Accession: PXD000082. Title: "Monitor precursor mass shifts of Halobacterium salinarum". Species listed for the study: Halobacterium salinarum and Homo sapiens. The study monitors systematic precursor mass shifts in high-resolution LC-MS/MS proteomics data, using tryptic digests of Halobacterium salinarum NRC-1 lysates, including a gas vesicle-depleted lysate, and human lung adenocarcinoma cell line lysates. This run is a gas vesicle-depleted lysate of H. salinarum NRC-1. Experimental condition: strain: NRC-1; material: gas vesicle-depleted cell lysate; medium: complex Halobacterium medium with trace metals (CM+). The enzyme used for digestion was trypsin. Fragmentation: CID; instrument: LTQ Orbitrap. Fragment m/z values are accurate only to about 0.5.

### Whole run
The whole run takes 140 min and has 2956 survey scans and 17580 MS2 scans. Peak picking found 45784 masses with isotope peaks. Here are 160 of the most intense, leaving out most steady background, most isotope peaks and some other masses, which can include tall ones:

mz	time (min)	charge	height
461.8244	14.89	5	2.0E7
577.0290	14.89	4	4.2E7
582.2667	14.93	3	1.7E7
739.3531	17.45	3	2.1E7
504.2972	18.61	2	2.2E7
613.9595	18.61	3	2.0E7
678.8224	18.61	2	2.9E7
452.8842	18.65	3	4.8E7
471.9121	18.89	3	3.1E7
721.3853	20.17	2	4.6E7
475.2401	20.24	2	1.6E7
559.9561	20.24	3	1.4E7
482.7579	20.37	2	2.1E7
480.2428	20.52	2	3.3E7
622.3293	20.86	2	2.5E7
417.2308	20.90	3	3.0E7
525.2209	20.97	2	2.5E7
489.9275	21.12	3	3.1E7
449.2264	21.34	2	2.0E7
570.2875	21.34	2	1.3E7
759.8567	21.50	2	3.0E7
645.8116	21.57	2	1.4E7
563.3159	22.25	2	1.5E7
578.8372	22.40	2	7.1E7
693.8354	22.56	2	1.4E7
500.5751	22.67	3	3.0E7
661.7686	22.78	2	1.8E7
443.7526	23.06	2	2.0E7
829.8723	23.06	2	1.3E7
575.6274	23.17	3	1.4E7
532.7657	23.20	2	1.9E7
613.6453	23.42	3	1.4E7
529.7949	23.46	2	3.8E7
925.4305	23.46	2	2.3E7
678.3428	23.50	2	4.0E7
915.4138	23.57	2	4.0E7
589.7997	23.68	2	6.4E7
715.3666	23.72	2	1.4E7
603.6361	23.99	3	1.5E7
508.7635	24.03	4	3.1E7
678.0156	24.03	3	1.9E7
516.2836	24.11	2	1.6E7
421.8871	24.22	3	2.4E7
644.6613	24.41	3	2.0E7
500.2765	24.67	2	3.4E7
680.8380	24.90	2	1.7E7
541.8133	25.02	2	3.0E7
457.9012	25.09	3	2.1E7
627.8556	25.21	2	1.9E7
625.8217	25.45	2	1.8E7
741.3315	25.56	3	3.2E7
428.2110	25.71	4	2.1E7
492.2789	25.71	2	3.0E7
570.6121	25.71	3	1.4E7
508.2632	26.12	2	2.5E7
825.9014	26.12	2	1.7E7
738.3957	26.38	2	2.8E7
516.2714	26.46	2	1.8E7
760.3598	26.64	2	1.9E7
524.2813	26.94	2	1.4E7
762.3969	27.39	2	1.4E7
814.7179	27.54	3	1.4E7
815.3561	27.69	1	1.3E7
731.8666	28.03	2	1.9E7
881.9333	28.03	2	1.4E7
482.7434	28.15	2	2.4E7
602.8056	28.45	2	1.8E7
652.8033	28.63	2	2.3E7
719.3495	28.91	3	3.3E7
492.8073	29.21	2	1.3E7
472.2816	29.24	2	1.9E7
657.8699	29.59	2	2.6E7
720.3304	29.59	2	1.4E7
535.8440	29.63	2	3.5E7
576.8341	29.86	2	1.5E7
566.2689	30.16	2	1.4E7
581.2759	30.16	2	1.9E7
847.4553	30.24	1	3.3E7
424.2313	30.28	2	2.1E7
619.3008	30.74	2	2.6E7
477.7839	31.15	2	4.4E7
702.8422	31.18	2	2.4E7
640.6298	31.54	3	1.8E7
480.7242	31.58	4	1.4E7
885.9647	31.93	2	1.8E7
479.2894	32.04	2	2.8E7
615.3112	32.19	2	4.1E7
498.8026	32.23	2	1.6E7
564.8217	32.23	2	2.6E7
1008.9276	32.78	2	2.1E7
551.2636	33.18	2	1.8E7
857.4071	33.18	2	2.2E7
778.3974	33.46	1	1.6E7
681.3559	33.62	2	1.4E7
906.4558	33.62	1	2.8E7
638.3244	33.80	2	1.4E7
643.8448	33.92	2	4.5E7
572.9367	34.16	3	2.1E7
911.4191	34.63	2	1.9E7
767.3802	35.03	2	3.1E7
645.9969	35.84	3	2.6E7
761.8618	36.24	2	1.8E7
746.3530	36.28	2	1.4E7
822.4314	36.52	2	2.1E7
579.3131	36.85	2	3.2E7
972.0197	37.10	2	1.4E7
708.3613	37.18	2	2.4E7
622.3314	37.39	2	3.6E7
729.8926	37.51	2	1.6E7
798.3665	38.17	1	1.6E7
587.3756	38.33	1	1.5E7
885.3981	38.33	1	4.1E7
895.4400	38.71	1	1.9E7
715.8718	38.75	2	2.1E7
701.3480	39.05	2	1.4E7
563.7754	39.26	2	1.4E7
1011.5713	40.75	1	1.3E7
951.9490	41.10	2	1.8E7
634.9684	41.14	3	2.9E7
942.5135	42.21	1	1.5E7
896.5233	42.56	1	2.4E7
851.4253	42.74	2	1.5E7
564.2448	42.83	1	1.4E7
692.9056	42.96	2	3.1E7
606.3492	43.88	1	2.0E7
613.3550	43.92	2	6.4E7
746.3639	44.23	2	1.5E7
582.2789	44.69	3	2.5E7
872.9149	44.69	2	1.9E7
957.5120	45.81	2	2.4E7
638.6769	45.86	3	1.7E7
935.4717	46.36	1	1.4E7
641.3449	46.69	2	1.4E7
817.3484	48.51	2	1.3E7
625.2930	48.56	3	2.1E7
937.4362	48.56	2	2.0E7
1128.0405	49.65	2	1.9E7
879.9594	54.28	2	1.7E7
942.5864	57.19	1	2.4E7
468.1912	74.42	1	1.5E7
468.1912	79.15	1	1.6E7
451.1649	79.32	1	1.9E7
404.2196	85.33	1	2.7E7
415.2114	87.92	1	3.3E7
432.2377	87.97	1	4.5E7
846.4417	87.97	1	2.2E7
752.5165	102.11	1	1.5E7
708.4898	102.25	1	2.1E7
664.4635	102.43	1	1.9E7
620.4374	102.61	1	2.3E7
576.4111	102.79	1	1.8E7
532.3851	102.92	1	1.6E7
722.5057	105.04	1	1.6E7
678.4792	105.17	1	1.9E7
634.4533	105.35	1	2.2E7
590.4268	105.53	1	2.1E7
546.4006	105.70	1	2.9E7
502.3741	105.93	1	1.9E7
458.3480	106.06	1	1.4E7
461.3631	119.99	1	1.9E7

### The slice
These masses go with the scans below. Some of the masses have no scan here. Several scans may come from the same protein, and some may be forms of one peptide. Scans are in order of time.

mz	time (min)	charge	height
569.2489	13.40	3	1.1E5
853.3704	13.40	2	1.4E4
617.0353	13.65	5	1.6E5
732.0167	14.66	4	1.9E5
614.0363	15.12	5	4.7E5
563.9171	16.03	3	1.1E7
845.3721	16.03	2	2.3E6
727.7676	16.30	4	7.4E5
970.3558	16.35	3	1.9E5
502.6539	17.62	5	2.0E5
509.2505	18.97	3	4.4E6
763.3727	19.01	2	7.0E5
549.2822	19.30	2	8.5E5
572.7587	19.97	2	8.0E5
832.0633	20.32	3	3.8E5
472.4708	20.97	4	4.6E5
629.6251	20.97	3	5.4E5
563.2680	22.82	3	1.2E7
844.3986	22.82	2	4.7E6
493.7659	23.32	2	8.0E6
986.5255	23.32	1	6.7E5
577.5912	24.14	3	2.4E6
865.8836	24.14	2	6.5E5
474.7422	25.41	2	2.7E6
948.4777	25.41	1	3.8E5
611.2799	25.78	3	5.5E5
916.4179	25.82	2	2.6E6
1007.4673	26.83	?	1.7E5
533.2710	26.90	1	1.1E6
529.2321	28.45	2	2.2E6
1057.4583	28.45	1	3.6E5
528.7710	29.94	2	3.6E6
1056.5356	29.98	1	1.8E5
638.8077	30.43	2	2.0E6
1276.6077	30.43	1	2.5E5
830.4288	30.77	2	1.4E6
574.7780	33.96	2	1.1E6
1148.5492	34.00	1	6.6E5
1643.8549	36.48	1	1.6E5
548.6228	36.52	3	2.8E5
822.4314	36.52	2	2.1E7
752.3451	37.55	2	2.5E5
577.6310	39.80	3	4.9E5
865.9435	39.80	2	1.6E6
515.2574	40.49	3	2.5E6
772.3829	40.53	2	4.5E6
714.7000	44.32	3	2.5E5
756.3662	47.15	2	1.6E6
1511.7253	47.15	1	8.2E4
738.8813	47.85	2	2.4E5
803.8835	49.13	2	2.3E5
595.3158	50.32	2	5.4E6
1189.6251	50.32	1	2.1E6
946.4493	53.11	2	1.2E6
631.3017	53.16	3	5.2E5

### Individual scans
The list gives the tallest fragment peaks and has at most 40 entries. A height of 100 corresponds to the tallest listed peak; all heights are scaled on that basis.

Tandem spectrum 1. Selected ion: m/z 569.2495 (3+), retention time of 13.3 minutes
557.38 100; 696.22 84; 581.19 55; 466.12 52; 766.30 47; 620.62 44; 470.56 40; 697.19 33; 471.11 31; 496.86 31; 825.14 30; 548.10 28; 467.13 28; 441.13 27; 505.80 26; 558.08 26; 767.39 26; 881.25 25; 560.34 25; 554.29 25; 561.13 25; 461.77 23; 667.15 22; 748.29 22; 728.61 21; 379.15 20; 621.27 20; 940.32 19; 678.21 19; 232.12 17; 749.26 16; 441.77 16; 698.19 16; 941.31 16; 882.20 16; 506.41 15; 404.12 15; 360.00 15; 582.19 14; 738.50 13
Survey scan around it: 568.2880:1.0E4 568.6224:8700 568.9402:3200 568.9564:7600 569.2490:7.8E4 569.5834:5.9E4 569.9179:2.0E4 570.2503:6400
Best candidate: TEHVVTVDEDDSM(+15.99)GR - firm
Peak labels: 232.12 = y2+; 379.15 = y3+; 404.12 = y7-H2O++; 441.13 = b8++; 461.77 = y8-H2O++; 466.12 = y4+; 470.56 = y8++; 496.86 = b9-H2O++; 505.80 = b9++; 548.10 = b5-H2O+; 554.29 = b10-H2O++; 581.19 = y5+; 582.19 = y5+ isotope; 620.62 = b11++ or y11++; 667.15 = b6+; 678.21 = y6-H2O+; 696.22 = y6+; 697.19 = y6+ isotope; 738.50 = y13++; 748.29 = b7-H2O+; 766.30 = b7+ or b14++; 825.14 = y7+; 881.25 = b8+; 882.20 = b8+ isotope; 940.32 = y8+

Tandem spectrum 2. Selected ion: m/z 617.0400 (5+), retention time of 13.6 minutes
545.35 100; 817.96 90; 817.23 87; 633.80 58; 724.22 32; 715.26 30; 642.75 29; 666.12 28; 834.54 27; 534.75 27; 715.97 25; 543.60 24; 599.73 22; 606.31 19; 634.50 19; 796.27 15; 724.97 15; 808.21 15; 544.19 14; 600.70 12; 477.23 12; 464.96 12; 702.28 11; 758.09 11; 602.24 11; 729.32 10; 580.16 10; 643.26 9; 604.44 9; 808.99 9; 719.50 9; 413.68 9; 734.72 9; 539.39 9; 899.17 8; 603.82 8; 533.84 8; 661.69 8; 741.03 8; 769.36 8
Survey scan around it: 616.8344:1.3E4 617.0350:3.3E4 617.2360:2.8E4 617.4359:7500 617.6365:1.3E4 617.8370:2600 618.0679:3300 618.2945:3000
Best candidate: RM(+15.99)DDHGLSGTPTYPEDHDDDDDDGDHH isolated at M+1 - tentative
Peak labels: 464.96 = b8++ or y4+; 545.35 = y14+++; 580.16 = y5+; 642.75 = b12++ or b17+++; 715.26 = b13-H2O++; 724.22 = b13++; 817.23 = y14++; 899.17 = y15++

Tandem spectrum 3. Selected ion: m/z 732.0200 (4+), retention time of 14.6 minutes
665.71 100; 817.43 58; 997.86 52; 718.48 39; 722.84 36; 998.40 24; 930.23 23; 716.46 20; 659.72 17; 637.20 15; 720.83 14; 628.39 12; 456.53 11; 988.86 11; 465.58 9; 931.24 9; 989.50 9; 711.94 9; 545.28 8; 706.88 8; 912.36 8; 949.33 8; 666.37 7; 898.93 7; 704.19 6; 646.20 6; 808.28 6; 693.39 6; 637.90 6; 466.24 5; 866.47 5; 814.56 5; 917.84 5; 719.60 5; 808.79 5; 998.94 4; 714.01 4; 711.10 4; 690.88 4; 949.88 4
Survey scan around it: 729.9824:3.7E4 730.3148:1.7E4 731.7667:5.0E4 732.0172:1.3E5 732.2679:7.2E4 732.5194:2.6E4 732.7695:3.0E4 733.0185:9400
Best candidate: M(+15.99)DDHGLSGTPTYPEDHDDDDDDGDHH isolated at M+1 - good
Peak labels: 545.28 = y14+++; 665.71 = y17+++; 704.19 = y12++; 718.48 = y19+++; 817.43 = y14++; 898.93 = y15++; 912.36 = b9-H2O+; 930.23 = b9+; 931.24 = b9+ isotope; 949.33 = y16++; 988.86 = y17-H2O++; 997.86 = y17++

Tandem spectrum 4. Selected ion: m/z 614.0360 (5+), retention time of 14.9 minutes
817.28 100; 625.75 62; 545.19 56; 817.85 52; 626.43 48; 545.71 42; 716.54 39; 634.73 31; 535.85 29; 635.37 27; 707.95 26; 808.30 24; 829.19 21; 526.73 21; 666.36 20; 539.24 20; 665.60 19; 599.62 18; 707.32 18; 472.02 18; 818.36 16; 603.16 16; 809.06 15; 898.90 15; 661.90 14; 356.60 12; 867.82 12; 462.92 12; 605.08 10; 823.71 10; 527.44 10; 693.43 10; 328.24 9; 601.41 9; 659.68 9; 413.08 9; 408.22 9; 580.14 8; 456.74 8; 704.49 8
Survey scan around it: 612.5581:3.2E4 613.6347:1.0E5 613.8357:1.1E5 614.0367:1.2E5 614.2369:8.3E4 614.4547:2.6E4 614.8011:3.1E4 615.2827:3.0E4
Best candidate: RMDDHGLSGTPTYPEDHDDDDDDGDHH isolated at M+2 - good
Peak labels: 328.24 = b5++; 356.60 = b6++; 408.22 = y3+; 456.74 = b8++; 535.85 = b10++; 545.19 = y14+++; 580.14 = y5+; 634.73 = b12++; 704.49 = y12++; 716.54 = b13++; 808.30 = b7-NH3+ or y14-H2O++; 817.28 = y14++; 829.19 = b22+++ or b15++; 898.90 = y15++

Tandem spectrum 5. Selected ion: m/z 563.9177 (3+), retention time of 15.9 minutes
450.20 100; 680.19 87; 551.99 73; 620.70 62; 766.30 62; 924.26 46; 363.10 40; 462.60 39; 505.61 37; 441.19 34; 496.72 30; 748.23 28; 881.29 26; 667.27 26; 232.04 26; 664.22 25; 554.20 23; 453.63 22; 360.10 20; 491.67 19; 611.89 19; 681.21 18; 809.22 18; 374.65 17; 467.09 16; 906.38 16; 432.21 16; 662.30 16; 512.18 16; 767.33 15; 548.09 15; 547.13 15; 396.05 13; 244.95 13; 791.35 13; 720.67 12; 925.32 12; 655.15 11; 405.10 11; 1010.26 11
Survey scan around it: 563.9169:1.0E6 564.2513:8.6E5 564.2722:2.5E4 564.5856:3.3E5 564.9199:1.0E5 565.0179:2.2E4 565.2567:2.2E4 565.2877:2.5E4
Compared with scan 1, this peptide measures about 16.00 Da lighter. Shared peaks include that scan's b6+, b8+, b8++, b9++ and y2+. Moved by the same mass: that scan's y3+ to 363.10, y4+ to 450.20, y6+ to 680.19, y7+ to 809.22, y8+ to 924.26.
Best candidate: TEHVVTVDEDDSMGR - firm
Peak labels: 232.04 = y2+; 363.10 = y3+; 374.65 = b7-H2O++; 396.05 = y7-H2O++; 405.10 = y7++; 432.21 = b8-H2O++ or y4-H2O+; 441.19 = b8++; 450.20 = y4+; 453.63 = y8-H2O++; 462.60 = y8++; 467.09 = b4+; 496.72 = b9-H2O++; 505.61 = b9++; 512.18 = y9++; 547.13 = y5-H2O+; 548.09 = y5-NH3+; 611.89 = b11-H2O++ or y11++; 620.70 = b11++; 662.30 = y12++ or y6-H2O+; 664.22 = b12++; 667.27 = b6+; 680.19 = y6+; 681.21 = y6+ isotope; 766.30 = b7+; 767.33 = b7+ isotope; 809.22 = y7+; 881.29 = b8+; 924.26 = y8+; 925.32 = y8+ isotope; 1010.26 = b9+

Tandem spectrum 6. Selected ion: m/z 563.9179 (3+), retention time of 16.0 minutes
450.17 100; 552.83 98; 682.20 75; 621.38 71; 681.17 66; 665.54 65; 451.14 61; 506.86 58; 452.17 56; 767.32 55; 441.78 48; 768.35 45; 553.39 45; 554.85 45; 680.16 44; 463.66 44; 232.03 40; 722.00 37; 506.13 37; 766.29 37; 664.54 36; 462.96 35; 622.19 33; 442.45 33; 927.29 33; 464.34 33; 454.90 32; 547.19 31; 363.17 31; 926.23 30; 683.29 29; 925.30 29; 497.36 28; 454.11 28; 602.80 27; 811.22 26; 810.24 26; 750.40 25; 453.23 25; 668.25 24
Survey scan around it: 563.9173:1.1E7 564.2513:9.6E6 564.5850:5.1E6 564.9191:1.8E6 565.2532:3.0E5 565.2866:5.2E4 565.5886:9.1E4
The same precursor as scan 5 and at about the same time. Recurring here: scan 5's b7+, b12++, y2+, y3+, y4+, y6+ and y8++.
Best candidate: TEHVVTVDEDDSMGR - fair
Peak labels: 232.03 = y2+; 363.17 = y3+; 450.17 = y4+; 454.11 = y8-NH3++ or y8-H2O++; 462.96 = y8++; 506.13 = b9++; 664.54 = b12++; 680.16 = y6+; 766.29 = b7+

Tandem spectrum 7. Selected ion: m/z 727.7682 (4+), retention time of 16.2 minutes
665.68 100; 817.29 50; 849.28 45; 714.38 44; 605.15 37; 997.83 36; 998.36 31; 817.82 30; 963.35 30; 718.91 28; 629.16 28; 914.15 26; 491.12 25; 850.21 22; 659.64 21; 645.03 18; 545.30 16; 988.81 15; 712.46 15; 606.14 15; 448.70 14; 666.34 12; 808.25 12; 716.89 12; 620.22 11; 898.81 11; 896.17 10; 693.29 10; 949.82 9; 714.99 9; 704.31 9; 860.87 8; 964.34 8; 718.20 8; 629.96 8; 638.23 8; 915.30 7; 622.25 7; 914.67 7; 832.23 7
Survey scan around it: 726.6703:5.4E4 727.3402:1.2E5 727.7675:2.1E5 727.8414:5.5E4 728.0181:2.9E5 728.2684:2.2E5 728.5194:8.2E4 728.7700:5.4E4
Best candidate: MDDHGLSGTPTYPEDHDDDDDDGDHH - tentative
Peak labels: 545.30 = y14+++; 638.23 = b12++; 665.68 = y17+++; 704.31 = y12++; 817.29 = y14++; 898.81 = y15++; 997.83 = y17++

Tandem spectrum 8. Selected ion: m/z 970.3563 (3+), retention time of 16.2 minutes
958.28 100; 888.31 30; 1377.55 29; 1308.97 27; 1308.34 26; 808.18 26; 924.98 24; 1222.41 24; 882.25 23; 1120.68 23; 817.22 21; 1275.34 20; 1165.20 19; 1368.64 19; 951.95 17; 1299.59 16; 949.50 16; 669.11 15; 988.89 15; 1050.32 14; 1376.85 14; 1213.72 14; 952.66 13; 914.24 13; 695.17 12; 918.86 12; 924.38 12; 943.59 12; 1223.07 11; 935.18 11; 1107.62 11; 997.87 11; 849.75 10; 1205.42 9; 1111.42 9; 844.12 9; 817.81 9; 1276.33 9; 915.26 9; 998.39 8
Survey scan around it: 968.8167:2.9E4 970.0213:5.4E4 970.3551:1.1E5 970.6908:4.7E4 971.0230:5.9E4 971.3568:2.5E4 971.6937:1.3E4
Best candidate: MDDHGLSGTPTYPEDHDDDDDDGDHH isolated at M+1 - firm
Peak labels: 669.11 = b6+; 695.17 = y6+; 817.22 = y14++; 849.75 = y23+++; 888.31 = y24+++; 914.24 = b9+; 915.26 = b9+ isotope; 924.98 = y8+; 935.18 = b17++; 949.50 = y16++; 997.87 = y17++; 1107.62 = b20++; 1120.68 = y20++; 1165.20 = b21++; 1205.42 = y22++; 1222.41 = b22++; 1275.34 = b12+; 1276.33 = b12+ isotope; 1308.34 = b24++; 1376.85 = b25++

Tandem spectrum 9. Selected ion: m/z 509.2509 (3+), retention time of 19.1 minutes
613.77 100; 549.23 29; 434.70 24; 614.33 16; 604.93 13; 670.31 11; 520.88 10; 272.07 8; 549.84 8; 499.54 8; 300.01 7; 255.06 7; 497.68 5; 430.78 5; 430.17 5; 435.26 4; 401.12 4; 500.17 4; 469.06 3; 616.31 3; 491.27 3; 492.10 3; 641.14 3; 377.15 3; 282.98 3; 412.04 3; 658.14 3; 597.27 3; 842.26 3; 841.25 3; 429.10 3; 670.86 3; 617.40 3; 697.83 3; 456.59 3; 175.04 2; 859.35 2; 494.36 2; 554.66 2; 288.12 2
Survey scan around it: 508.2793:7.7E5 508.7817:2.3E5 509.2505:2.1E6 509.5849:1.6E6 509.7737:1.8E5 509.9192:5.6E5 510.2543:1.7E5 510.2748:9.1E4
Best candidate: WLEGGDDRPVPER - firm
Peak labels: 175.04 = y1+; 272.07 = a2+ or b5++; 300.01 = b2+; 377.15 = y6++; 429.10 = b3+; 434.70 = y7++; 492.10 = y8++; 500.17 = y4+; 520.88 = y9++; 549.23 = y10++; 597.27 = y5+; 604.93 = y11-H2O++; 613.77 = y11++; 658.14 = b6+; 670.31 = y12++

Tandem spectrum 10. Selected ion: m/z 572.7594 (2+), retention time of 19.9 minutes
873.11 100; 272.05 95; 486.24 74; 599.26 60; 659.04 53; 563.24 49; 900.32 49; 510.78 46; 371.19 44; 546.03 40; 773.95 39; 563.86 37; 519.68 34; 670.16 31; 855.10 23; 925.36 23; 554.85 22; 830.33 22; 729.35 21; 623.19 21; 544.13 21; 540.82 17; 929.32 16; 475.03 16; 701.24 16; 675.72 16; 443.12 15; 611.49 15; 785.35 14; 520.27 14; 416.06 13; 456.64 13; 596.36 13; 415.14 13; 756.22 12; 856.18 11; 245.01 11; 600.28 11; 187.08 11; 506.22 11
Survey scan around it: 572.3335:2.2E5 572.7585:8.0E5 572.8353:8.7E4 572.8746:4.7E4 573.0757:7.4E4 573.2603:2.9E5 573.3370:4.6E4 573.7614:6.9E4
Best candidate: DEDDALDVPR - firm
Peak labels: 245.01 = b2+; 272.05 = y2+; 371.19 = y3+; 475.03 = b4+; 486.24 = y4+; 546.03 = b5+; 563.86 = precursor-H2O++; 599.26 = y5+; 600.28 = y5+ isotope; 659.04 = b6+; 670.16 = y6+; 756.22 = b7-H2O+; 773.95 = b7+; 785.35 = y7+; 855.10 = b8-H2O+; 856.18 = b8-H2O+ isotope; 873.11 = b8+; 900.32 = y8+

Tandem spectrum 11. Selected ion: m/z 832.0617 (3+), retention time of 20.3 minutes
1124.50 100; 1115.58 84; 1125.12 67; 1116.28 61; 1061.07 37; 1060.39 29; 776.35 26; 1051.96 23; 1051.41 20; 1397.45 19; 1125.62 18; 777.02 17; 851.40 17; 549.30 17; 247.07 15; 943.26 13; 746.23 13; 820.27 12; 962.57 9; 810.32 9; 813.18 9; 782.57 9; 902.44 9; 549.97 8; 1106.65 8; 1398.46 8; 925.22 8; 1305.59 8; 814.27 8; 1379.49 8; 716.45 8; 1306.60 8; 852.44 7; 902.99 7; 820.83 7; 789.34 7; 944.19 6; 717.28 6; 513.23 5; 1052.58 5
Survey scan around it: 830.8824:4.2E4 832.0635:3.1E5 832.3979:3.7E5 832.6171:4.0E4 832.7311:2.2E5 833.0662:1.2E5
Best candidate: EETTTEHDPIEDARPTTPVKPM - good
Peak labels: 247.07 = y2+; 549.30 = y10++; 746.23 = y20+++; 776.35 = y14++; 782.57 = b21+++; 789.34 = y21+++; 810.32 = b7-H2O+; 813.18 = b14++; 902.44 = y16++; 925.22 = b8-H2O+; 943.26 = b8+; 944.19 = b8+ isotope; 962.57 = b17++; 1051.41 = b19-H2O++; 1060.39 = b19++; 1115.58 = b20-H2O++; 1116.28 = b20-NH3++; 1124.50 = b20++; 1379.49 = b12-H2O+; 1397.45 = b12+; 1398.46 = b12+ isotope

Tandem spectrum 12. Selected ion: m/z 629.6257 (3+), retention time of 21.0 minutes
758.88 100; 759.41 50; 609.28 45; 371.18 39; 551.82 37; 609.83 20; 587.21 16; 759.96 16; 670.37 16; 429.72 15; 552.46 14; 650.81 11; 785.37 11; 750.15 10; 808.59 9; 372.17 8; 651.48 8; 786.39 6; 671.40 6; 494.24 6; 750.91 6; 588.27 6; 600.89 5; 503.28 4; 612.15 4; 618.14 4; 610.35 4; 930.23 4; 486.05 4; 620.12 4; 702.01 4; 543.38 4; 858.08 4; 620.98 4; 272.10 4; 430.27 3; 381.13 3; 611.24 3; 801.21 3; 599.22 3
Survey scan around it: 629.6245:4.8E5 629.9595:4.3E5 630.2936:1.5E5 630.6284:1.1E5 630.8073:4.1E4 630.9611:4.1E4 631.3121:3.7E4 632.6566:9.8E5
Against scan 10, this peptide measures about 742.35 Da heavier. Shared peaks include that scan's y2+, y3+, y5+, y6+ and y7+.
Best candidate: REWDRDEDDALDVPR - firm
Peak labels: 272.10 = y2+; 371.18 = y3+; 429.72 = b6++; 494.24 = b7++; 551.82 = b8++; 587.21 = b4+; 588.27 = b4+ isotope; 599.22 = y5+; 609.28 = b9++; 650.81 = y11++; 670.37 = y6+; 671.40 = y6+ isotope; 750.15 = b12-H2O++ or b12-NH3++; 758.88 = b12++; 785.37 = y7+; 786.39 = y7+ isotope; 808.59 = b13++

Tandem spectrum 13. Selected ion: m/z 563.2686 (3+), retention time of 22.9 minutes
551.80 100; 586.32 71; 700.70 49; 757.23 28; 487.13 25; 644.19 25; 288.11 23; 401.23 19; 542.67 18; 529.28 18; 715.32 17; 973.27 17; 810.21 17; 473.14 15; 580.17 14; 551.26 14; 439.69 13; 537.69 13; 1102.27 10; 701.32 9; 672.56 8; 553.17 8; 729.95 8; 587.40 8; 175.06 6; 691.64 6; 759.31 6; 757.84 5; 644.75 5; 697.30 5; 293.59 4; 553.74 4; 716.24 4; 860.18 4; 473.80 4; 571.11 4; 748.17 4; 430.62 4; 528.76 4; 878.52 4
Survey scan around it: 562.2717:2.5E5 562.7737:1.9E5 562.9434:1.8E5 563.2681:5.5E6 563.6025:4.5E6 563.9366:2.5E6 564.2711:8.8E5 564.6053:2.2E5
Best candidate: GIEHDEEYEGQLLR - firm
Peak labels: 175.06 = y1+; 288.11 = y2+; 293.59 = y5++; 401.23 = y3+; 430.62 = y7-H2O++; 439.69 = y7++; 487.13 = b8++; 529.28 = y4+; 542.67 = b9-H2O++; 551.80 = b9++; 571.11 = b10-H2O++; 580.17 = b10++; 586.32 = y5+; 587.40 = y5+ isotope; 644.19 = b11++; 691.64 = b12-H2O++; 697.30 = y6-H2O+; 700.70 = b12++; 715.32 = y6+; 716.24 = y6+ isotope; 748.17 = b13-H2O++; 757.23 = b13++; 759.31 = y12++; 810.21 = b7+; 878.52 = y7+; 973.27 = b8+; 1102.27 = b9+

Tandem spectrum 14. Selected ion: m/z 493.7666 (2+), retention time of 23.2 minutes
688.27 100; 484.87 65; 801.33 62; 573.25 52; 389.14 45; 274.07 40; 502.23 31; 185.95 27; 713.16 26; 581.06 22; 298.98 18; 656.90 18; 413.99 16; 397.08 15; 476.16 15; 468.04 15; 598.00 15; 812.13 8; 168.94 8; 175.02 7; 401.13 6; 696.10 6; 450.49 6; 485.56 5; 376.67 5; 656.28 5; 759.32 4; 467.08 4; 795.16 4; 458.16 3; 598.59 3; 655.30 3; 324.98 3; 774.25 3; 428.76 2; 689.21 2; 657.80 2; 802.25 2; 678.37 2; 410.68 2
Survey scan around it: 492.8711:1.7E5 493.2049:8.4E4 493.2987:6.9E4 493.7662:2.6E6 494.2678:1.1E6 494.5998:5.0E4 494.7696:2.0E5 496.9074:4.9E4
Best candidate: ANLDALDVR - firm
Peak labels: 168.94 = b2-NH3+; 175.02 = y1+; 185.95 = b2+; 274.07 = y2+; 298.98 = b3+; 389.14 = y3+; 397.08 = b4-NH3+; 401.13 = y7++; 413.99 = b4+; 458.16 = y8++; 467.08 = b5-H2O+; 468.04 = b5-NH3+; 484.87 = precursor-H2O++; 502.23 = y4+; 573.25 = y5+; 688.27 = y6+; 689.21 = y6+ isotope; 713.16 = b7+; 801.33 = y7+; 802.25 = y7+ isotope

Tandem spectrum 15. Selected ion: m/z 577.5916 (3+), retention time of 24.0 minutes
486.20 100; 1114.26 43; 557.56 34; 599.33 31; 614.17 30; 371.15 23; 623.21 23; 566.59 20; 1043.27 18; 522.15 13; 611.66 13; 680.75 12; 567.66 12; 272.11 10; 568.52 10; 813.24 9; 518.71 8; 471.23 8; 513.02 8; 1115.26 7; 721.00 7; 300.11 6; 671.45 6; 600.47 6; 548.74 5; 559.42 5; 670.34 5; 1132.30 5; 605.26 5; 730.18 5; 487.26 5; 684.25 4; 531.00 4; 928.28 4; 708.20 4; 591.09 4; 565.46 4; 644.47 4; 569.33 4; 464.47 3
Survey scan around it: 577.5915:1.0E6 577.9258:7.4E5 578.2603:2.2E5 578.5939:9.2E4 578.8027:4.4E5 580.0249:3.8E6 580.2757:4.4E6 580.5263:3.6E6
Against scan 12, this peptide measures about 156.10 Da lighter. Recurring here: scan 12's y2+, y3+, y5+ and y6+. Moved by the same mass, divided by the ion's charge: scan 12's b9++ to 531.00 (b8++ here), b12++ to 680.75 (b11++ here), b13++ to 730.18 (b12++ here).
Best candidate: EWDRDEDDALDVPR - good
Peak labels: 272.11 = y2+; 300.11 = y5++; 371.15 = y3+; 486.20 = y4+; 487.26 = y4+ isotope; 522.15 = b8-H2O++; 531.00 = b8++; 557.56 = b9-H2O++; 566.59 = b9++; 599.33 = y5+; 600.47 = y5+ isotope; 614.17 = b10-H2O++; 623.21 = b10++; 670.34 = y6+; 680.75 = b11++; 684.25 = b5-H2O+; 708.20 = y12++; 730.18 = b12++; 813.24 = b6-H2O+; 928.28 = b7-H2O+; 1043.27 = b8-H2O+; 1114.26 = b9-H2O+; 1115.26 = b9-H2O+ isotope; 1132.30 = b9+

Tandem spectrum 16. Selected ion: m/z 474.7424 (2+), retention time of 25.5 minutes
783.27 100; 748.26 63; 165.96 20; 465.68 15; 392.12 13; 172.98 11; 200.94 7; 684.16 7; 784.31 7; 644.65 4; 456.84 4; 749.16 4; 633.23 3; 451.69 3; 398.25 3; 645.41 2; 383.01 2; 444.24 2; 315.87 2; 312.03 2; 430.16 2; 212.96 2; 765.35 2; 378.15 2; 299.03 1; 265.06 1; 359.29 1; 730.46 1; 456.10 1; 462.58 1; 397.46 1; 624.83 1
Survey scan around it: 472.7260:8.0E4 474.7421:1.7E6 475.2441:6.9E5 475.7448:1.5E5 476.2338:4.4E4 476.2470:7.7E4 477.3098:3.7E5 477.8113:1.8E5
Best candidate: SLDRPDVF - firm
Peak labels: 165.96 = y1+; 172.98 = a2+; 200.94 = b2+; 265.06 = y2+; 392.12 = b7++; 465.68 = precursor-H2O++; 633.23 = y5+; 684.16 = b6+; 748.26 = y6+; 749.16 = y6+ isotope; 783.27 = b7+; 784.31 = b7+ isotope

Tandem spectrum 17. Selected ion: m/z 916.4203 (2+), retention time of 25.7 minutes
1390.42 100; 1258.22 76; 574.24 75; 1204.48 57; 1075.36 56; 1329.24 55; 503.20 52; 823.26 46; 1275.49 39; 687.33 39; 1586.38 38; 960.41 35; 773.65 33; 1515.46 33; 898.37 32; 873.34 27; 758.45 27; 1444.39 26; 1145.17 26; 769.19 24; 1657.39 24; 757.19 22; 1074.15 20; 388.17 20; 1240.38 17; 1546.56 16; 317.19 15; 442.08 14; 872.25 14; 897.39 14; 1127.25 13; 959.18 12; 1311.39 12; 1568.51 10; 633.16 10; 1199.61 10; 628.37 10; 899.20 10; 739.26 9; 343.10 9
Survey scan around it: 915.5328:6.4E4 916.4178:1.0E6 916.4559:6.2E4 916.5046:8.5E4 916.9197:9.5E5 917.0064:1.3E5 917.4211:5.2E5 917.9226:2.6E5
Best candidate: DAVGVDAEDSDALADAAAR - firm
Peak labels: 317.19 = y3+; 343.10 = b4+; 388.17 = y4+; 442.08 = b5+; 503.20 = y5+; 574.24 = y6+; 628.37 = b7+; 687.33 = y7+; 739.26 = b8-H2O+; 757.19 = b8+; 758.45 = y8+; 773.65 = y16++; 823.26 = y17++; 872.25 = b9+; 873.34 = y9+; 959.18 = b10+; 960.41 = y10+; 1074.15 = b11+; 1075.36 = y11+; 1127.25 = b12-H2O+; 1145.17 = b12+; 1204.48 = y12+; 1240.38 = b13-H2O+; 1258.22 = b13+; 1275.49 = y13+; 1311.39 = b14-H2O+; 1329.24 = b14+; 1390.42 = y14+; 1444.39 = b15+; 1515.46 = b16+; 1546.56 = y16+; 1568.51 = b17-H2O+; 1586.38 = b17+; 1657.39 = b18+

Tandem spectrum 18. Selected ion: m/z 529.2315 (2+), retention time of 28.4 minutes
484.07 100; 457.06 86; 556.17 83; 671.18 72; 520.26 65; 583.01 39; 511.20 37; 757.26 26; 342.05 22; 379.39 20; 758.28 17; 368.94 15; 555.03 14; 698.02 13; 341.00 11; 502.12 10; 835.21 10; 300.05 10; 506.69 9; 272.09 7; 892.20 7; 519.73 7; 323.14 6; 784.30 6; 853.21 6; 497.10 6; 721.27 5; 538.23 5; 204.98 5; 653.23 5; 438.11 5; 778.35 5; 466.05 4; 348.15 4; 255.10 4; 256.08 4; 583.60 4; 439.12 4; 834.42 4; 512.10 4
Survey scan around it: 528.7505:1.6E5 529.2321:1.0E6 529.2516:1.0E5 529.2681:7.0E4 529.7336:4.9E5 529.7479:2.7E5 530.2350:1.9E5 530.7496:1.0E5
Best candidate: EGSLDVDHW - firm
Peak labels: 204.98 = y1+; 342.05 = y2+; 368.94 = b4-H2O+; 457.06 = y3+; 484.07 = b5-H2O+; 502.12 = b5+; 520.26 = precursor-H2O++; 538.23 = y4-H2O+; 556.17 = y4+; 653.23 = y5-H2O+; 671.18 = y5+; 784.30 = y6+; 835.21 = b8-H2O+

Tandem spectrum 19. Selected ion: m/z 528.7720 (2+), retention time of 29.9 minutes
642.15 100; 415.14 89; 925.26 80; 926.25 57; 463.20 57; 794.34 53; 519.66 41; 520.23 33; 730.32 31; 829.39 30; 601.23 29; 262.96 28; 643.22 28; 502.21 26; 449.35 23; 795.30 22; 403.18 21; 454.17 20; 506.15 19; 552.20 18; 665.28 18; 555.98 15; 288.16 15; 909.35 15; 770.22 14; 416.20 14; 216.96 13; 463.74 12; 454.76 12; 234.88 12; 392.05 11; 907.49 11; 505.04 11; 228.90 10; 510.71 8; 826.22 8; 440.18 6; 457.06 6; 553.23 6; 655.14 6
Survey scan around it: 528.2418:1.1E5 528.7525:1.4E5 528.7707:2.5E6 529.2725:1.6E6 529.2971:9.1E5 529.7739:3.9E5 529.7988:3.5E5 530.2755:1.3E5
Best candidate: FDELHPSVL - firm
Peak labels: 234.88 = a2+; 262.96 = b2+; 392.05 = b3+; 415.14 = y4+; 416.20 = y4+ isotope; 463.20 = b8++; 505.04 = b4+; 519.66 = precursor-H2O++; 552.20 = y5+; 553.23 = y5+ isotope; 642.15 = b5+; 643.22 = b5+ isotope; 665.28 = y6+; 794.34 = y7+; 795.30 = y7+ isotope; 826.22 = b7+; 909.35 = y8+; 925.26 = b8+; 926.25 = b8+ isotope

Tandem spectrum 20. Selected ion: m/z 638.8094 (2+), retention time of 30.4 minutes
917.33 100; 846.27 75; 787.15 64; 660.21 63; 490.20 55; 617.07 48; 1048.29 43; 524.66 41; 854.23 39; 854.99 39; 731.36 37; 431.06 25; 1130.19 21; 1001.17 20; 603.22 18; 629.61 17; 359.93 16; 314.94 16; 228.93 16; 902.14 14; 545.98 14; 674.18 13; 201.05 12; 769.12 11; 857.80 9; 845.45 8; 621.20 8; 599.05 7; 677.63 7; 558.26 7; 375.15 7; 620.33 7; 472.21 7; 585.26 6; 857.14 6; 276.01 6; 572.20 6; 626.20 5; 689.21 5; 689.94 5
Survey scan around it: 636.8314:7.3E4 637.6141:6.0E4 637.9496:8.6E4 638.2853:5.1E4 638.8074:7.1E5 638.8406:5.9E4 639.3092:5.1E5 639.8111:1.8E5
Best candidate: DLMADAGIDVEK - firm
Peak labels: 201.05 = a2+; 228.93 = b2+; 276.01 = y2+; 359.93 = b3+; 375.15 = y3+; 431.06 = b4+; 472.21 = y4-H2O+; 490.20 = y4+; 524.66 = y10++; 545.98 = b5+; 572.20 = y11-H2O++; 585.26 = y5-H2O+; 599.05 = b6-H2O+; 603.22 = y5+; 617.07 = b6+; 629.61 = precursor-H2O++; 660.21 = y6+; 674.18 = b7+; 731.36 = y7+; 769.12 = b8-H2O+; 787.15 = b8+; 846.27 = y8+; 902.14 = b9+; 917.33 = y9+; 1001.17 = b10+; 1048.29 = y10+; 1130.19 = b11+

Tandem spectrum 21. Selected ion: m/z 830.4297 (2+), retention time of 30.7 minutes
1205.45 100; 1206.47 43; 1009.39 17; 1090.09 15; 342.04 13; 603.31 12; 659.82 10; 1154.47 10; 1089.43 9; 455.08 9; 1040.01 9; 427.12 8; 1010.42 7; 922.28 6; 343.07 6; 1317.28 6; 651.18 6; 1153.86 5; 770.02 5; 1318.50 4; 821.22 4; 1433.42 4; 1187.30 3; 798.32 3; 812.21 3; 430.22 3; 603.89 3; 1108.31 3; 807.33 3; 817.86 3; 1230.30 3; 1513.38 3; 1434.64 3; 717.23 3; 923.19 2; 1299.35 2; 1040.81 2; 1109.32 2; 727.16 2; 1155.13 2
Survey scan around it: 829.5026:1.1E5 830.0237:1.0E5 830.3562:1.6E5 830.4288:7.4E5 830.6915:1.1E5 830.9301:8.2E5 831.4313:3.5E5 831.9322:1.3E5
Best candidate: LLDLPVSDEM(+15.99)TSPVK - firm
Peak labels: 342.04 = b3+; 343.07 = y3+; 427.12 = a4+; 430.22 = y4+; 455.08 = b4+; 603.31 = y11++; 651.18 = b6+; 659.82 = y12++; 717.23 = y13++; 807.33 = y7+; 821.22 = precursor-H2O++; 922.28 = y8+; 923.19 = y8+ isotope; 1009.39 = y9+; 1010.42 = y9+ isotope; 1108.31 = y10+; 1109.32 = y10+ isotope; 1205.45 = y11+; 1206.47 = y11+ isotope; 1230.30 = b11+; 1299.35 = b12-H2O+; 1433.42 = y13+

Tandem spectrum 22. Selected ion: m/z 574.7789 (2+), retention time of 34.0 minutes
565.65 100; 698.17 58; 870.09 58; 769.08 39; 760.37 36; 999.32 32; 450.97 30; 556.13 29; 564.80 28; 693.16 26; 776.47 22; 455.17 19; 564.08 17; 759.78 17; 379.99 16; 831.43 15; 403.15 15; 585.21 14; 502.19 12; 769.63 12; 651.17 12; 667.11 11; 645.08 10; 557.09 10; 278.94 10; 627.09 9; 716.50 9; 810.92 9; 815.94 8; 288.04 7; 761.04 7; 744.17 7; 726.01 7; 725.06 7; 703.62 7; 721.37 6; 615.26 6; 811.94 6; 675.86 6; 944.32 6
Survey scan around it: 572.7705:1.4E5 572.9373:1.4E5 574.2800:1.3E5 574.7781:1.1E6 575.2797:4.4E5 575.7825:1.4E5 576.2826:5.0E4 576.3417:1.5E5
Best candidate: IGEGDIIATEM - firm
Peak labels: 278.94 = y2+; 379.99 = y3+; 450.97 = y4+; 564.08 = y5+; 565.65 = precursor-H2O++; 585.21 = b6+; 698.17 = b7+; 999.32 = b10+

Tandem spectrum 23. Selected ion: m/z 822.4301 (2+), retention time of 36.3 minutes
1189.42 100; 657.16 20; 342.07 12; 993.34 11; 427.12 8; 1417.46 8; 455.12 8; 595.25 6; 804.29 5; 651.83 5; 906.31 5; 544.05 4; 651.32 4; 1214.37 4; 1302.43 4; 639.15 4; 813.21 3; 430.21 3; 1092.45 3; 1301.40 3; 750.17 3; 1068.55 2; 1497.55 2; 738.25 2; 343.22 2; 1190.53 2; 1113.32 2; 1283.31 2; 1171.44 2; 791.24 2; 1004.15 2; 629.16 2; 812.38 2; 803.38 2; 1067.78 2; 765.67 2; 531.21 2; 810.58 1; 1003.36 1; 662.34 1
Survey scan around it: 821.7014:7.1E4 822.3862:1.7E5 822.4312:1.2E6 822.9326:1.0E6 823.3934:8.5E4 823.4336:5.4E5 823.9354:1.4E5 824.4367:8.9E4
Compared with scan 21, this peptide measures about 16.00 Da lighter. The peaks in common include scan 21's b3+, b4+, b6+ and y4+. Moved by the same mass: that scan's b11+ to 1214.37, y8+ to 906.31, y9+ to 993.34, y10+ to 1092.45, y11+ to 1189.42.
Best candidate: LLDLPVSDEMTSPVK - firm
Peak labels: 342.07 = b3+; 427.12 = a4+; 430.21 = y4+; 455.12 = b4+; 531.21 = y5+; 595.25 = y11++; 651.32 = b6+; 651.83 = y12++; 738.25 = b7+; 813.21 = precursor-H2O++; 906.31 = y8+; 993.34 = y9+; 1092.45 = y10+; 1113.32 = b10+; 1171.44 = y11-H2O+; 1189.42 = y11+; 1190.53 = y11+ isotope; 1214.37 = b11+; 1301.40 = b12+; 1302.43 = y12+; 1417.46 = y13+; 1497.55 = b14+

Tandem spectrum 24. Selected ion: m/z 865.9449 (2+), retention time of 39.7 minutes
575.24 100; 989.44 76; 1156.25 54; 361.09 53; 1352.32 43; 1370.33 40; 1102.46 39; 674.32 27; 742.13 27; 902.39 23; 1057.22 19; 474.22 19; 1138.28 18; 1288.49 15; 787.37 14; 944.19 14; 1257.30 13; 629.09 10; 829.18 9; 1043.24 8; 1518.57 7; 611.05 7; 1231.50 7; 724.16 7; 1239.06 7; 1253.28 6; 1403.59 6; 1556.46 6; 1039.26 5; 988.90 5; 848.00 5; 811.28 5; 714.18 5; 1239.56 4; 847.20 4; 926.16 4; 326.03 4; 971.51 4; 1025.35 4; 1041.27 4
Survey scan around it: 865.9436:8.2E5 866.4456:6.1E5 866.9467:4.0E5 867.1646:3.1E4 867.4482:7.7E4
Best candidate: VLDDGEISDLVTIGER - firm
Peak labels: 361.09 = y3+; 474.22 = y4+; 575.24 = y5+; 611.05 = b6-H2O+; 629.09 = b6+; 674.32 = y6+; 714.18 = a7+; 724.16 = b7-H2O+; 742.13 = b7+; 787.37 = y7+; 811.28 = b8-H2O+; 829.18 = b8+; 902.39 = y8+; 926.16 = b9-H2O+; 944.19 = b9+; 971.51 = y9-H2O+; 989.44 = y9+; 1039.26 = b10-H2O+; 1057.22 = b10+; 1102.46 = y10+; 1138.28 = b11-H2O+; 1156.25 = b11+; 1231.50 = y11+; 1239.56 = b12-H2O+; 1257.30 = b12+; 1288.49 = y12+; 1370.33 = b13+; 1403.59 = y13+; 1518.57 = y14+; 1556.46 = b15+

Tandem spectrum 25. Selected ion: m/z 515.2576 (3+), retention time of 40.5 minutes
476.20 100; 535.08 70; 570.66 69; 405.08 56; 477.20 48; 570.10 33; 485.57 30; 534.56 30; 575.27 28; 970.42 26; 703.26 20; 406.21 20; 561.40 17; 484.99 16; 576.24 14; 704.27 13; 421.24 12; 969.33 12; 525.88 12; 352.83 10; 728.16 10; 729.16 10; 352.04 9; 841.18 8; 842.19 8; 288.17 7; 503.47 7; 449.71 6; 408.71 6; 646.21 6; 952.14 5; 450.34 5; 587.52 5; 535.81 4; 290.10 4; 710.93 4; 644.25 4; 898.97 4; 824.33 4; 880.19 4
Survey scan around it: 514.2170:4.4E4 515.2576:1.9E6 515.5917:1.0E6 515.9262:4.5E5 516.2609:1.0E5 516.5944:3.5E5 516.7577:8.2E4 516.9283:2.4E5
Best candidate: EQIEDIIGAVADDR - firm
Peak labels: 288.17 = y5++; 290.10 = y2+; 352.04 = y7++; 405.08 = y3+; 406.21 = y3+ isotope; 408.71 = y8++; 421.24 = b7++; 449.71 = b8++; 476.20 = y4+; 485.57 = b9++; 525.88 = b10-H2O++; 535.08 = b10++; 561.40 = b11-H2O++; 570.66 = b11++; 575.27 = y5+; 576.24 = y5+ isotope; 587.52 = y11++; 646.21 = y6+; 703.26 = y7+; 728.16 = b6+; 824.33 = b7-NH3+; 841.18 = b7+; 969.33 = b9+

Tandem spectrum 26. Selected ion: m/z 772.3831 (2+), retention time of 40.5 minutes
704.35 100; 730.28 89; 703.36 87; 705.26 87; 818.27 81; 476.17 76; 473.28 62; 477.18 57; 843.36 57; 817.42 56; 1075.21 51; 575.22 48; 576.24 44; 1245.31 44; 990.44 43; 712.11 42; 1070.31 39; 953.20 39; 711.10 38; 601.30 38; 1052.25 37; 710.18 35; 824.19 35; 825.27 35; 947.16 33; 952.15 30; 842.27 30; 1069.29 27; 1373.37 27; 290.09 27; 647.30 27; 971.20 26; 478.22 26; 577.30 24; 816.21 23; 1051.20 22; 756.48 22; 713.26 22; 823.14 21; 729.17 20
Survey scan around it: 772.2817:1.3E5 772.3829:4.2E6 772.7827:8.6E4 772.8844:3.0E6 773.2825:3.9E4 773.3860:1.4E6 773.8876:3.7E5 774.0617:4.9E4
Same neutral mass as scan 25, in a different charge state and at about the same time. Recurring here: that scan's y2+, y4+, y5+ and y7+.
Best candidate: EQIEDIIGAVADDR - good
Peak labels: 290.09 = y2+; 476.17 = y4+; 575.22 = y5+; 703.36 = y7+; 710.18 = b6-H2O+; 816.21 = y8+

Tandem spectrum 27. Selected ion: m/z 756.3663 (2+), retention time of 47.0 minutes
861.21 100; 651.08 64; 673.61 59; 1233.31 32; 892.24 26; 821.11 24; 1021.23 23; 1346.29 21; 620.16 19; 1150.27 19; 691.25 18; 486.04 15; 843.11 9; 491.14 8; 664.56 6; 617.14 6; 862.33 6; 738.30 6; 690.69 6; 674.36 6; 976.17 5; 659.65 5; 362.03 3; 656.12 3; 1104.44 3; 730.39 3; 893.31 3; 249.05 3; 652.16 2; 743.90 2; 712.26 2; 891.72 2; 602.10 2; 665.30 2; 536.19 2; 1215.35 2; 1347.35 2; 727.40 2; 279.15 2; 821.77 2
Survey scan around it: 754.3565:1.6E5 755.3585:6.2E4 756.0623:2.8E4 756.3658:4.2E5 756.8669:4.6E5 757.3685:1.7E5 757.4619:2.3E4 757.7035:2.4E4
Best candidate: TFIEEAGIDQELF - firm
Peak labels: 249.05 = b2+; 279.15 = y2+; 362.03 = b3+; 491.14 = b4+; 536.19 = y4+; 602.10 = b5-H2O+; 620.16 = b5+; 651.08 = y5+; 652.16 = y5+ isotope; 691.25 = b6+; 821.11 = y7+; 843.11 = b8-H2O+; 861.21 = b8+; 862.33 = b8+ isotope; 892.24 = y8+; 893.31 = y8+ isotope; 976.17 = b9+; 1021.23 = y9+; 1104.44 = b10+; 1150.27 = y10+; 1215.35 = b11-H2O+; 1233.31 = b11+; 1346.29 = b12+; 1347.35 = b12+ isotope

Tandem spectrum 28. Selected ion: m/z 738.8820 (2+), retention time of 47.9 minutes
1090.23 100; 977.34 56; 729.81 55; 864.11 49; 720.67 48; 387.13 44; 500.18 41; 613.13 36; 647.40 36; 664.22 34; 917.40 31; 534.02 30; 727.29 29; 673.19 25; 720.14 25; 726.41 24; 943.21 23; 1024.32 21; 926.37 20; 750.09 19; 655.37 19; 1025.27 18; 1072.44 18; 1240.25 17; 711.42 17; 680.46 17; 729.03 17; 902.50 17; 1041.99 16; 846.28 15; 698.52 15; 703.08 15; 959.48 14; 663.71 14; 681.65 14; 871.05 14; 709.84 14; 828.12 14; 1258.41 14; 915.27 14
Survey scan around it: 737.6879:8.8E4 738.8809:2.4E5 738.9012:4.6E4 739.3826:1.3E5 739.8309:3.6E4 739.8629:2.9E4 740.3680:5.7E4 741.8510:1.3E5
Best candidate: ASDLILNTDFPASL - firm
Peak labels: 387.13 = y4+ or b4+; 500.18 = b5+; 534.02 = y5+; 613.13 = b6+; 727.29 = b7+; 729.81 = precursor-H2O++; 750.09 = y7+; 828.12 = b8+; 864.11 = y8+; 915.27 = a9+; 926.37 = b9-NH3+; 943.21 = b9+; 977.34 = y9+; 1072.44 = b10-H2O+ or y10-H2O+; 1090.23 = y10+ or b10+; 1240.25 = b12-H2O+; 1258.41 = b12+

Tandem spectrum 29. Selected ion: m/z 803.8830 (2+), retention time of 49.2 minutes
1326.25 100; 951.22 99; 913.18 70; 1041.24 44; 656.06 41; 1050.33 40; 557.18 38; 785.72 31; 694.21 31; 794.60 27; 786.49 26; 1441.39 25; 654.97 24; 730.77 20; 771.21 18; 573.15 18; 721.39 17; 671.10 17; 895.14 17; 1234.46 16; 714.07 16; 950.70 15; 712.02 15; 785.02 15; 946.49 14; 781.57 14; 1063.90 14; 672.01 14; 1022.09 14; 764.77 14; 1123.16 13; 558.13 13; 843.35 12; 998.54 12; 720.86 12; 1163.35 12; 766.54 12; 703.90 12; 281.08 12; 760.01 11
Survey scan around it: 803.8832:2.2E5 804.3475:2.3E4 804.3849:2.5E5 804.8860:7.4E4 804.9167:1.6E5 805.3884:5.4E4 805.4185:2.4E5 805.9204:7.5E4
Best candidate: SVADALVDAAGADGIDF - firm
Peak labels: 281.08 = y2+; 557.18 = b6+; 558.13 = b6+ isotope; 656.06 = b7+; 694.21 = y7+; 771.21 = b8+; 794.60 = precursor-H2O++; 895.14 = b10-H2O+; 913.18 = b10+; 951.22 = y10+; 1041.24 = b12+; 1050.33 = y11+; 1163.35 = y12+; 1234.46 = y13+; 1326.25 = b15+; 1441.39 = b16+

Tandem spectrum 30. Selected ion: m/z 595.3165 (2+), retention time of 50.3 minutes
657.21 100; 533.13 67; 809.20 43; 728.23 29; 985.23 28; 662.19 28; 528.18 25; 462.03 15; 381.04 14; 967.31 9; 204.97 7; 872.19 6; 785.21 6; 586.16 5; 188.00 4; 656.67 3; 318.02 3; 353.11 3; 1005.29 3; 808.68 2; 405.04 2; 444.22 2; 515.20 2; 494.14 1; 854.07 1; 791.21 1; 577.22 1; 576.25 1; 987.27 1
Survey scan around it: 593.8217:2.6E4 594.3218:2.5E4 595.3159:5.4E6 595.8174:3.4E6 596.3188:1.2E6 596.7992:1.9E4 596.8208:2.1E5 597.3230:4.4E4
Best candidate: IAPVFEAGSLW - firm
Peak labels: 188.00 = y1-NH3+; 204.97 = y1+; 318.02 = y2+; 353.11 = a4+; 381.04 = b4+; 405.04 = y3+; 462.03 = y4+; 515.20 = y5-H2O+; 528.18 = b5+; 533.13 = y5+; 586.16 = precursor-H2O++; 657.21 = b6+; 662.19 = y6+; 728.23 = b7+; 785.21 = b8+; 791.21 = y7-H2O+; 809.20 = y7+; 872.19 = b9+; 967.31 = b10-H2O+; 985.23 = b10+; 1005.29 = y9+

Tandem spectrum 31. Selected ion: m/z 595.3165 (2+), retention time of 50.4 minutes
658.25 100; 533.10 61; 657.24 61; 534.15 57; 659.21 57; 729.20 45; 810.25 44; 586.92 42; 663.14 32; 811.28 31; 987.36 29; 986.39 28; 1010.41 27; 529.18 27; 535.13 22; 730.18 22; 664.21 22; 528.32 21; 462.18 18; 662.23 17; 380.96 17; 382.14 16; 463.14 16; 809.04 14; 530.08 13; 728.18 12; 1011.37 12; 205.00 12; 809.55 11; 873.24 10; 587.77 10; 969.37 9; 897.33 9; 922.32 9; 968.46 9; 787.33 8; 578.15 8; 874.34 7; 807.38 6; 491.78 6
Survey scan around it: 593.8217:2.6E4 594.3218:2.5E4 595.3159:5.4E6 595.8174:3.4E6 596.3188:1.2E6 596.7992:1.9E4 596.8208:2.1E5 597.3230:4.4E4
Same precursor as scan 30 and at about the same time. Recurring here: that scan's b5+, b6+, b7+, y1+, y4+, y5+, y6+ and y7+.
Best candidate: IAPVFEAGSLW - firm
Peak labels: 205.00 = y1+; 380.96 = b4+; 462.18 = y4+; 528.32 = b5+; 533.10 = y5+; 657.24 = b6+; 662.23 = y6+; 728.18 = b7+; 809.04 = y7+; 987.36 = y9-H2O+

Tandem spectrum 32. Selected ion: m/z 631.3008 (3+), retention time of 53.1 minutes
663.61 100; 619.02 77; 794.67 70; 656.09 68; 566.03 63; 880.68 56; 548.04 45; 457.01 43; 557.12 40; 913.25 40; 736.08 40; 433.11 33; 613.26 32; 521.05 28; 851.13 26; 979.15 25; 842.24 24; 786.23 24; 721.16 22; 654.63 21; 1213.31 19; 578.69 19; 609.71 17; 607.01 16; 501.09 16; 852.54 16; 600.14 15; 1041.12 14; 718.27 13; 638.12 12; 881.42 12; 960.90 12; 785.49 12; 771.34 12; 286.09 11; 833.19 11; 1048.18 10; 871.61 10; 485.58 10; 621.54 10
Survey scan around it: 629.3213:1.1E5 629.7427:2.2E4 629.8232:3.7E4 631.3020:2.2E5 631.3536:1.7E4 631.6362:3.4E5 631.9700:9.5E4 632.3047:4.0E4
Compared with scan 29, the neutral mass is about 285.13 Da heavier. Shared peaks include that scan's b6+, b7+ and b10+. Shifted by that mass: scan 29's y2+ to 566.03 (y5+ here), y7+ to 979.15 (y10+ here).
Best candidate: SVADALVDAAGADGIDFDGL - good
Peak labels: 457.01 = b10++; 485.58 = b11++; 521.05 = b12++; 548.04 = y5-H2O+; 557.12 = b6+; 566.03 = y5+; 578.69 = b13++; 607.01 = b14++; 638.12 = b7-H2O+; 654.63 = b15-H2O++; 656.09 = b7+; 663.61 = b15++; 721.16 = b16++; 736.08 = y7+; 794.67 = b17++; 833.19 = y8-H2O+; 842.24 = b9+; 851.13 = y8+; 852.54 = b18++; 871.61 = b19-H2O++; 880.68 = b19++; 913.25 = b10+; 979.15 = y10+; 1213.31 = b14+

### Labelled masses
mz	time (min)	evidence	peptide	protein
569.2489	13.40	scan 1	TEHVVTVDEDDSM(+15.99)GR	CBS domain protein (Q9HPF4)
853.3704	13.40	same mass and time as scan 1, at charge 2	TEHVVTVDEDDSM(+15.99)GR	CBS domain protein (Q9HPF4)
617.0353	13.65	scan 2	RM(+15.99)DDHGLSGTPTYPEDHDDDDDDGDHH isolated at M+1 (uncertain)	Uncharacterized protein (Q9HQM4), if the peptide is right
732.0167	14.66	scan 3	M(+15.99)DDHGLSGTPTYPEDHDDDDDDGDHH isolated at M+1	Uncharacterized protein (Q9HQM4)
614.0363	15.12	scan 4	RMDDHGLSGTPTYPEDHDDDDDDGDHH isolated at M+2	Uncharacterized protein (Q9HQM4)
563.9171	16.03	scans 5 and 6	TEHVVTVDEDDSMGR	CBS domain protein (Q9HPF4)
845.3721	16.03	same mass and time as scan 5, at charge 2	TEHVVTVDEDDSMGR	CBS domain protein (Q9HPF4)
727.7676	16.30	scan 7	MDDHGLSGTPTYPEDHDDDDDDGDHH (uncertain)	Uncharacterized protein (Q9HQM4), if the peptide is right
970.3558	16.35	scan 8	MDDHGLSGTPTYPEDHDDDDDDGDHH isolated at M+1	Uncharacterized protein (Q9HQM4)
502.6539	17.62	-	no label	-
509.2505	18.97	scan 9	WLEGGDDRPVPER	Uncharacterized protein (Q9HQM4)
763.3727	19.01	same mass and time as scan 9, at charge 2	WLEGGDDRPVPER	Uncharacterized protein (Q9HQM4)
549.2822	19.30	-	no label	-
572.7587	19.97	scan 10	DEDDALDVPR	Uncharacterized protein (Q9HQM4)
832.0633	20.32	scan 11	EETTTEHDPIEDARPTTPVKPM	ppsA
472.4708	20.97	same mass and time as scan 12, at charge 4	REWDRDEDDALDVPR	Uncharacterized protein (Q9HQM4)
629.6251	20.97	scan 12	REWDRDEDDALDVPR	Uncharacterized protein (Q9HQM4)
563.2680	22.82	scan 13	GIEHDEEYEGQLLR	CBS domain protein (Q9HPF4)
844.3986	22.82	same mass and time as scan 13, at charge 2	GIEHDEEYEGQLLR	CBS domain protein (Q9HPF4)
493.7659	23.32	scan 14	ANLDALDVR	CBS domain protein (Q9HPF4)
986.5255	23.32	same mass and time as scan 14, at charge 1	ANLDALDVR	CBS domain protein (Q9HPF4)
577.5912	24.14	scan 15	EWDRDEDDALDVPR	Uncharacterized protein (Q9HQM4)
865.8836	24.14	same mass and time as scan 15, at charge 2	EWDRDEDDALDVPR	Uncharacterized protein (Q9HQM4)
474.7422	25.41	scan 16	SLDRPDVF	ppsA
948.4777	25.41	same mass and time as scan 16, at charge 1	SLDRPDVF	ppsA
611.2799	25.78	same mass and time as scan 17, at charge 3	DAVGVDAEDSDALADAAAR	ppsA
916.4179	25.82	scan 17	DAVGVDAEDSDALADAAAR	ppsA
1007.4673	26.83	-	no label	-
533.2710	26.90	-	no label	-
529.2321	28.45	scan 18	EGSLDVDHW	Uncharacterized protein (Q9HQM4)
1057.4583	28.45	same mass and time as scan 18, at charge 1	EGSLDVDHW	Uncharacterized protein (Q9HQM4)
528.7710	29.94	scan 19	FDELHPSVL	ppsA
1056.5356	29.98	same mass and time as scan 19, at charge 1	FDELHPSVL	ppsA
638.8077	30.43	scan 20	DLMADAGIDVEK	ppsA
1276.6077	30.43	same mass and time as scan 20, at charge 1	DLMADAGIDVEK	ppsA
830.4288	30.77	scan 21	LLDLPVSDEM(+15.99)TSPVK	CBS domain protein (Q9HPF4)
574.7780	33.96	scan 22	IGEGDIIATEM	ppsA
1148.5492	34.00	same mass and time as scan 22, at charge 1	IGEGDIIATEM	ppsA
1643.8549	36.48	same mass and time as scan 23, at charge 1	LLDLPVSDEMTSPVK	CBS domain protein (Q9HPF4)
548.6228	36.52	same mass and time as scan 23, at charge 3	LLDLPVSDEMTSPVK	CBS domain protein (Q9HPF4)
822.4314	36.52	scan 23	LLDLPVSDEMTSPVK	CBS domain protein (Q9HPF4)
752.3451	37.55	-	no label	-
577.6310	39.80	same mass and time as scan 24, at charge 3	VLDDGEISDLVTIGER	ppsA
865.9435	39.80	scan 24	VLDDGEISDLVTIGER	ppsA
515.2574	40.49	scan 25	EQIEDIIGAVADDR	Uncharacterized protein (Q9HQM4)
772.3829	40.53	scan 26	EQIEDIIGAVADDR	Uncharacterized protein (Q9HQM4)
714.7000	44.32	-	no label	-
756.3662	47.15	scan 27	TFIEEAGIDQELF	ppsA
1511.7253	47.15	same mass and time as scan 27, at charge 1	TFIEEAGIDQELF	ppsA
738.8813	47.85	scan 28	ASDLILNTDFPASL	ppsA
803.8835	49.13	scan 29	SVADALVDAAGADGIDF	Uncharacterized protein (Q9HQM4)
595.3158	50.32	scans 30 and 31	IAPVFEAGSLW	CBS domain protein (Q9HPF4)
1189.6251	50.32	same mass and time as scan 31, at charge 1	IAPVFEAGSLW	CBS domain protein (Q9HPF4)
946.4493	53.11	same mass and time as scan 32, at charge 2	SVADALVDAAGADGIDFDGL	Uncharacterized protein (Q9HQM4)
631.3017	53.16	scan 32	SVADALVDAAGADGIDFDGL	Uncharacterized protein (Q9HQM4)

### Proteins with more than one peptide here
- Scans 1, 5, 13, 14, 21, 23, 30 and 31: 5 peptides of CBS domain protein (VNG_1663C, Q9HPF4). These scans cover residues 93-103, 117-125, 129-143, 197-211 and 362-375 of its 380 residues. Scan 6 may belong here too.
- Scans 3, 4, 8, 9, 10, 12, 15, 18, 25, 26, 29 and 32: 10 peptides of Uncharacterized protein (VNG_1092C, Q9HQM4). These scans cover residues 2-21, 78-90, 199-207, 246-260, 302-315 and 340-366 of its 366 residues. Scans 2 and 7 may belong here too.
- Scans 11, 16, 17, 19, 20, 22, 24, 27 and 28: 9 peptides of Probable phosphoenolpyruvate synthase (ppsA, Q9HSA1). These scans cover residues 47-92, 267-282, 359-369, 437-458, 569-576, 612-623 and 675-683 of its 752 residues.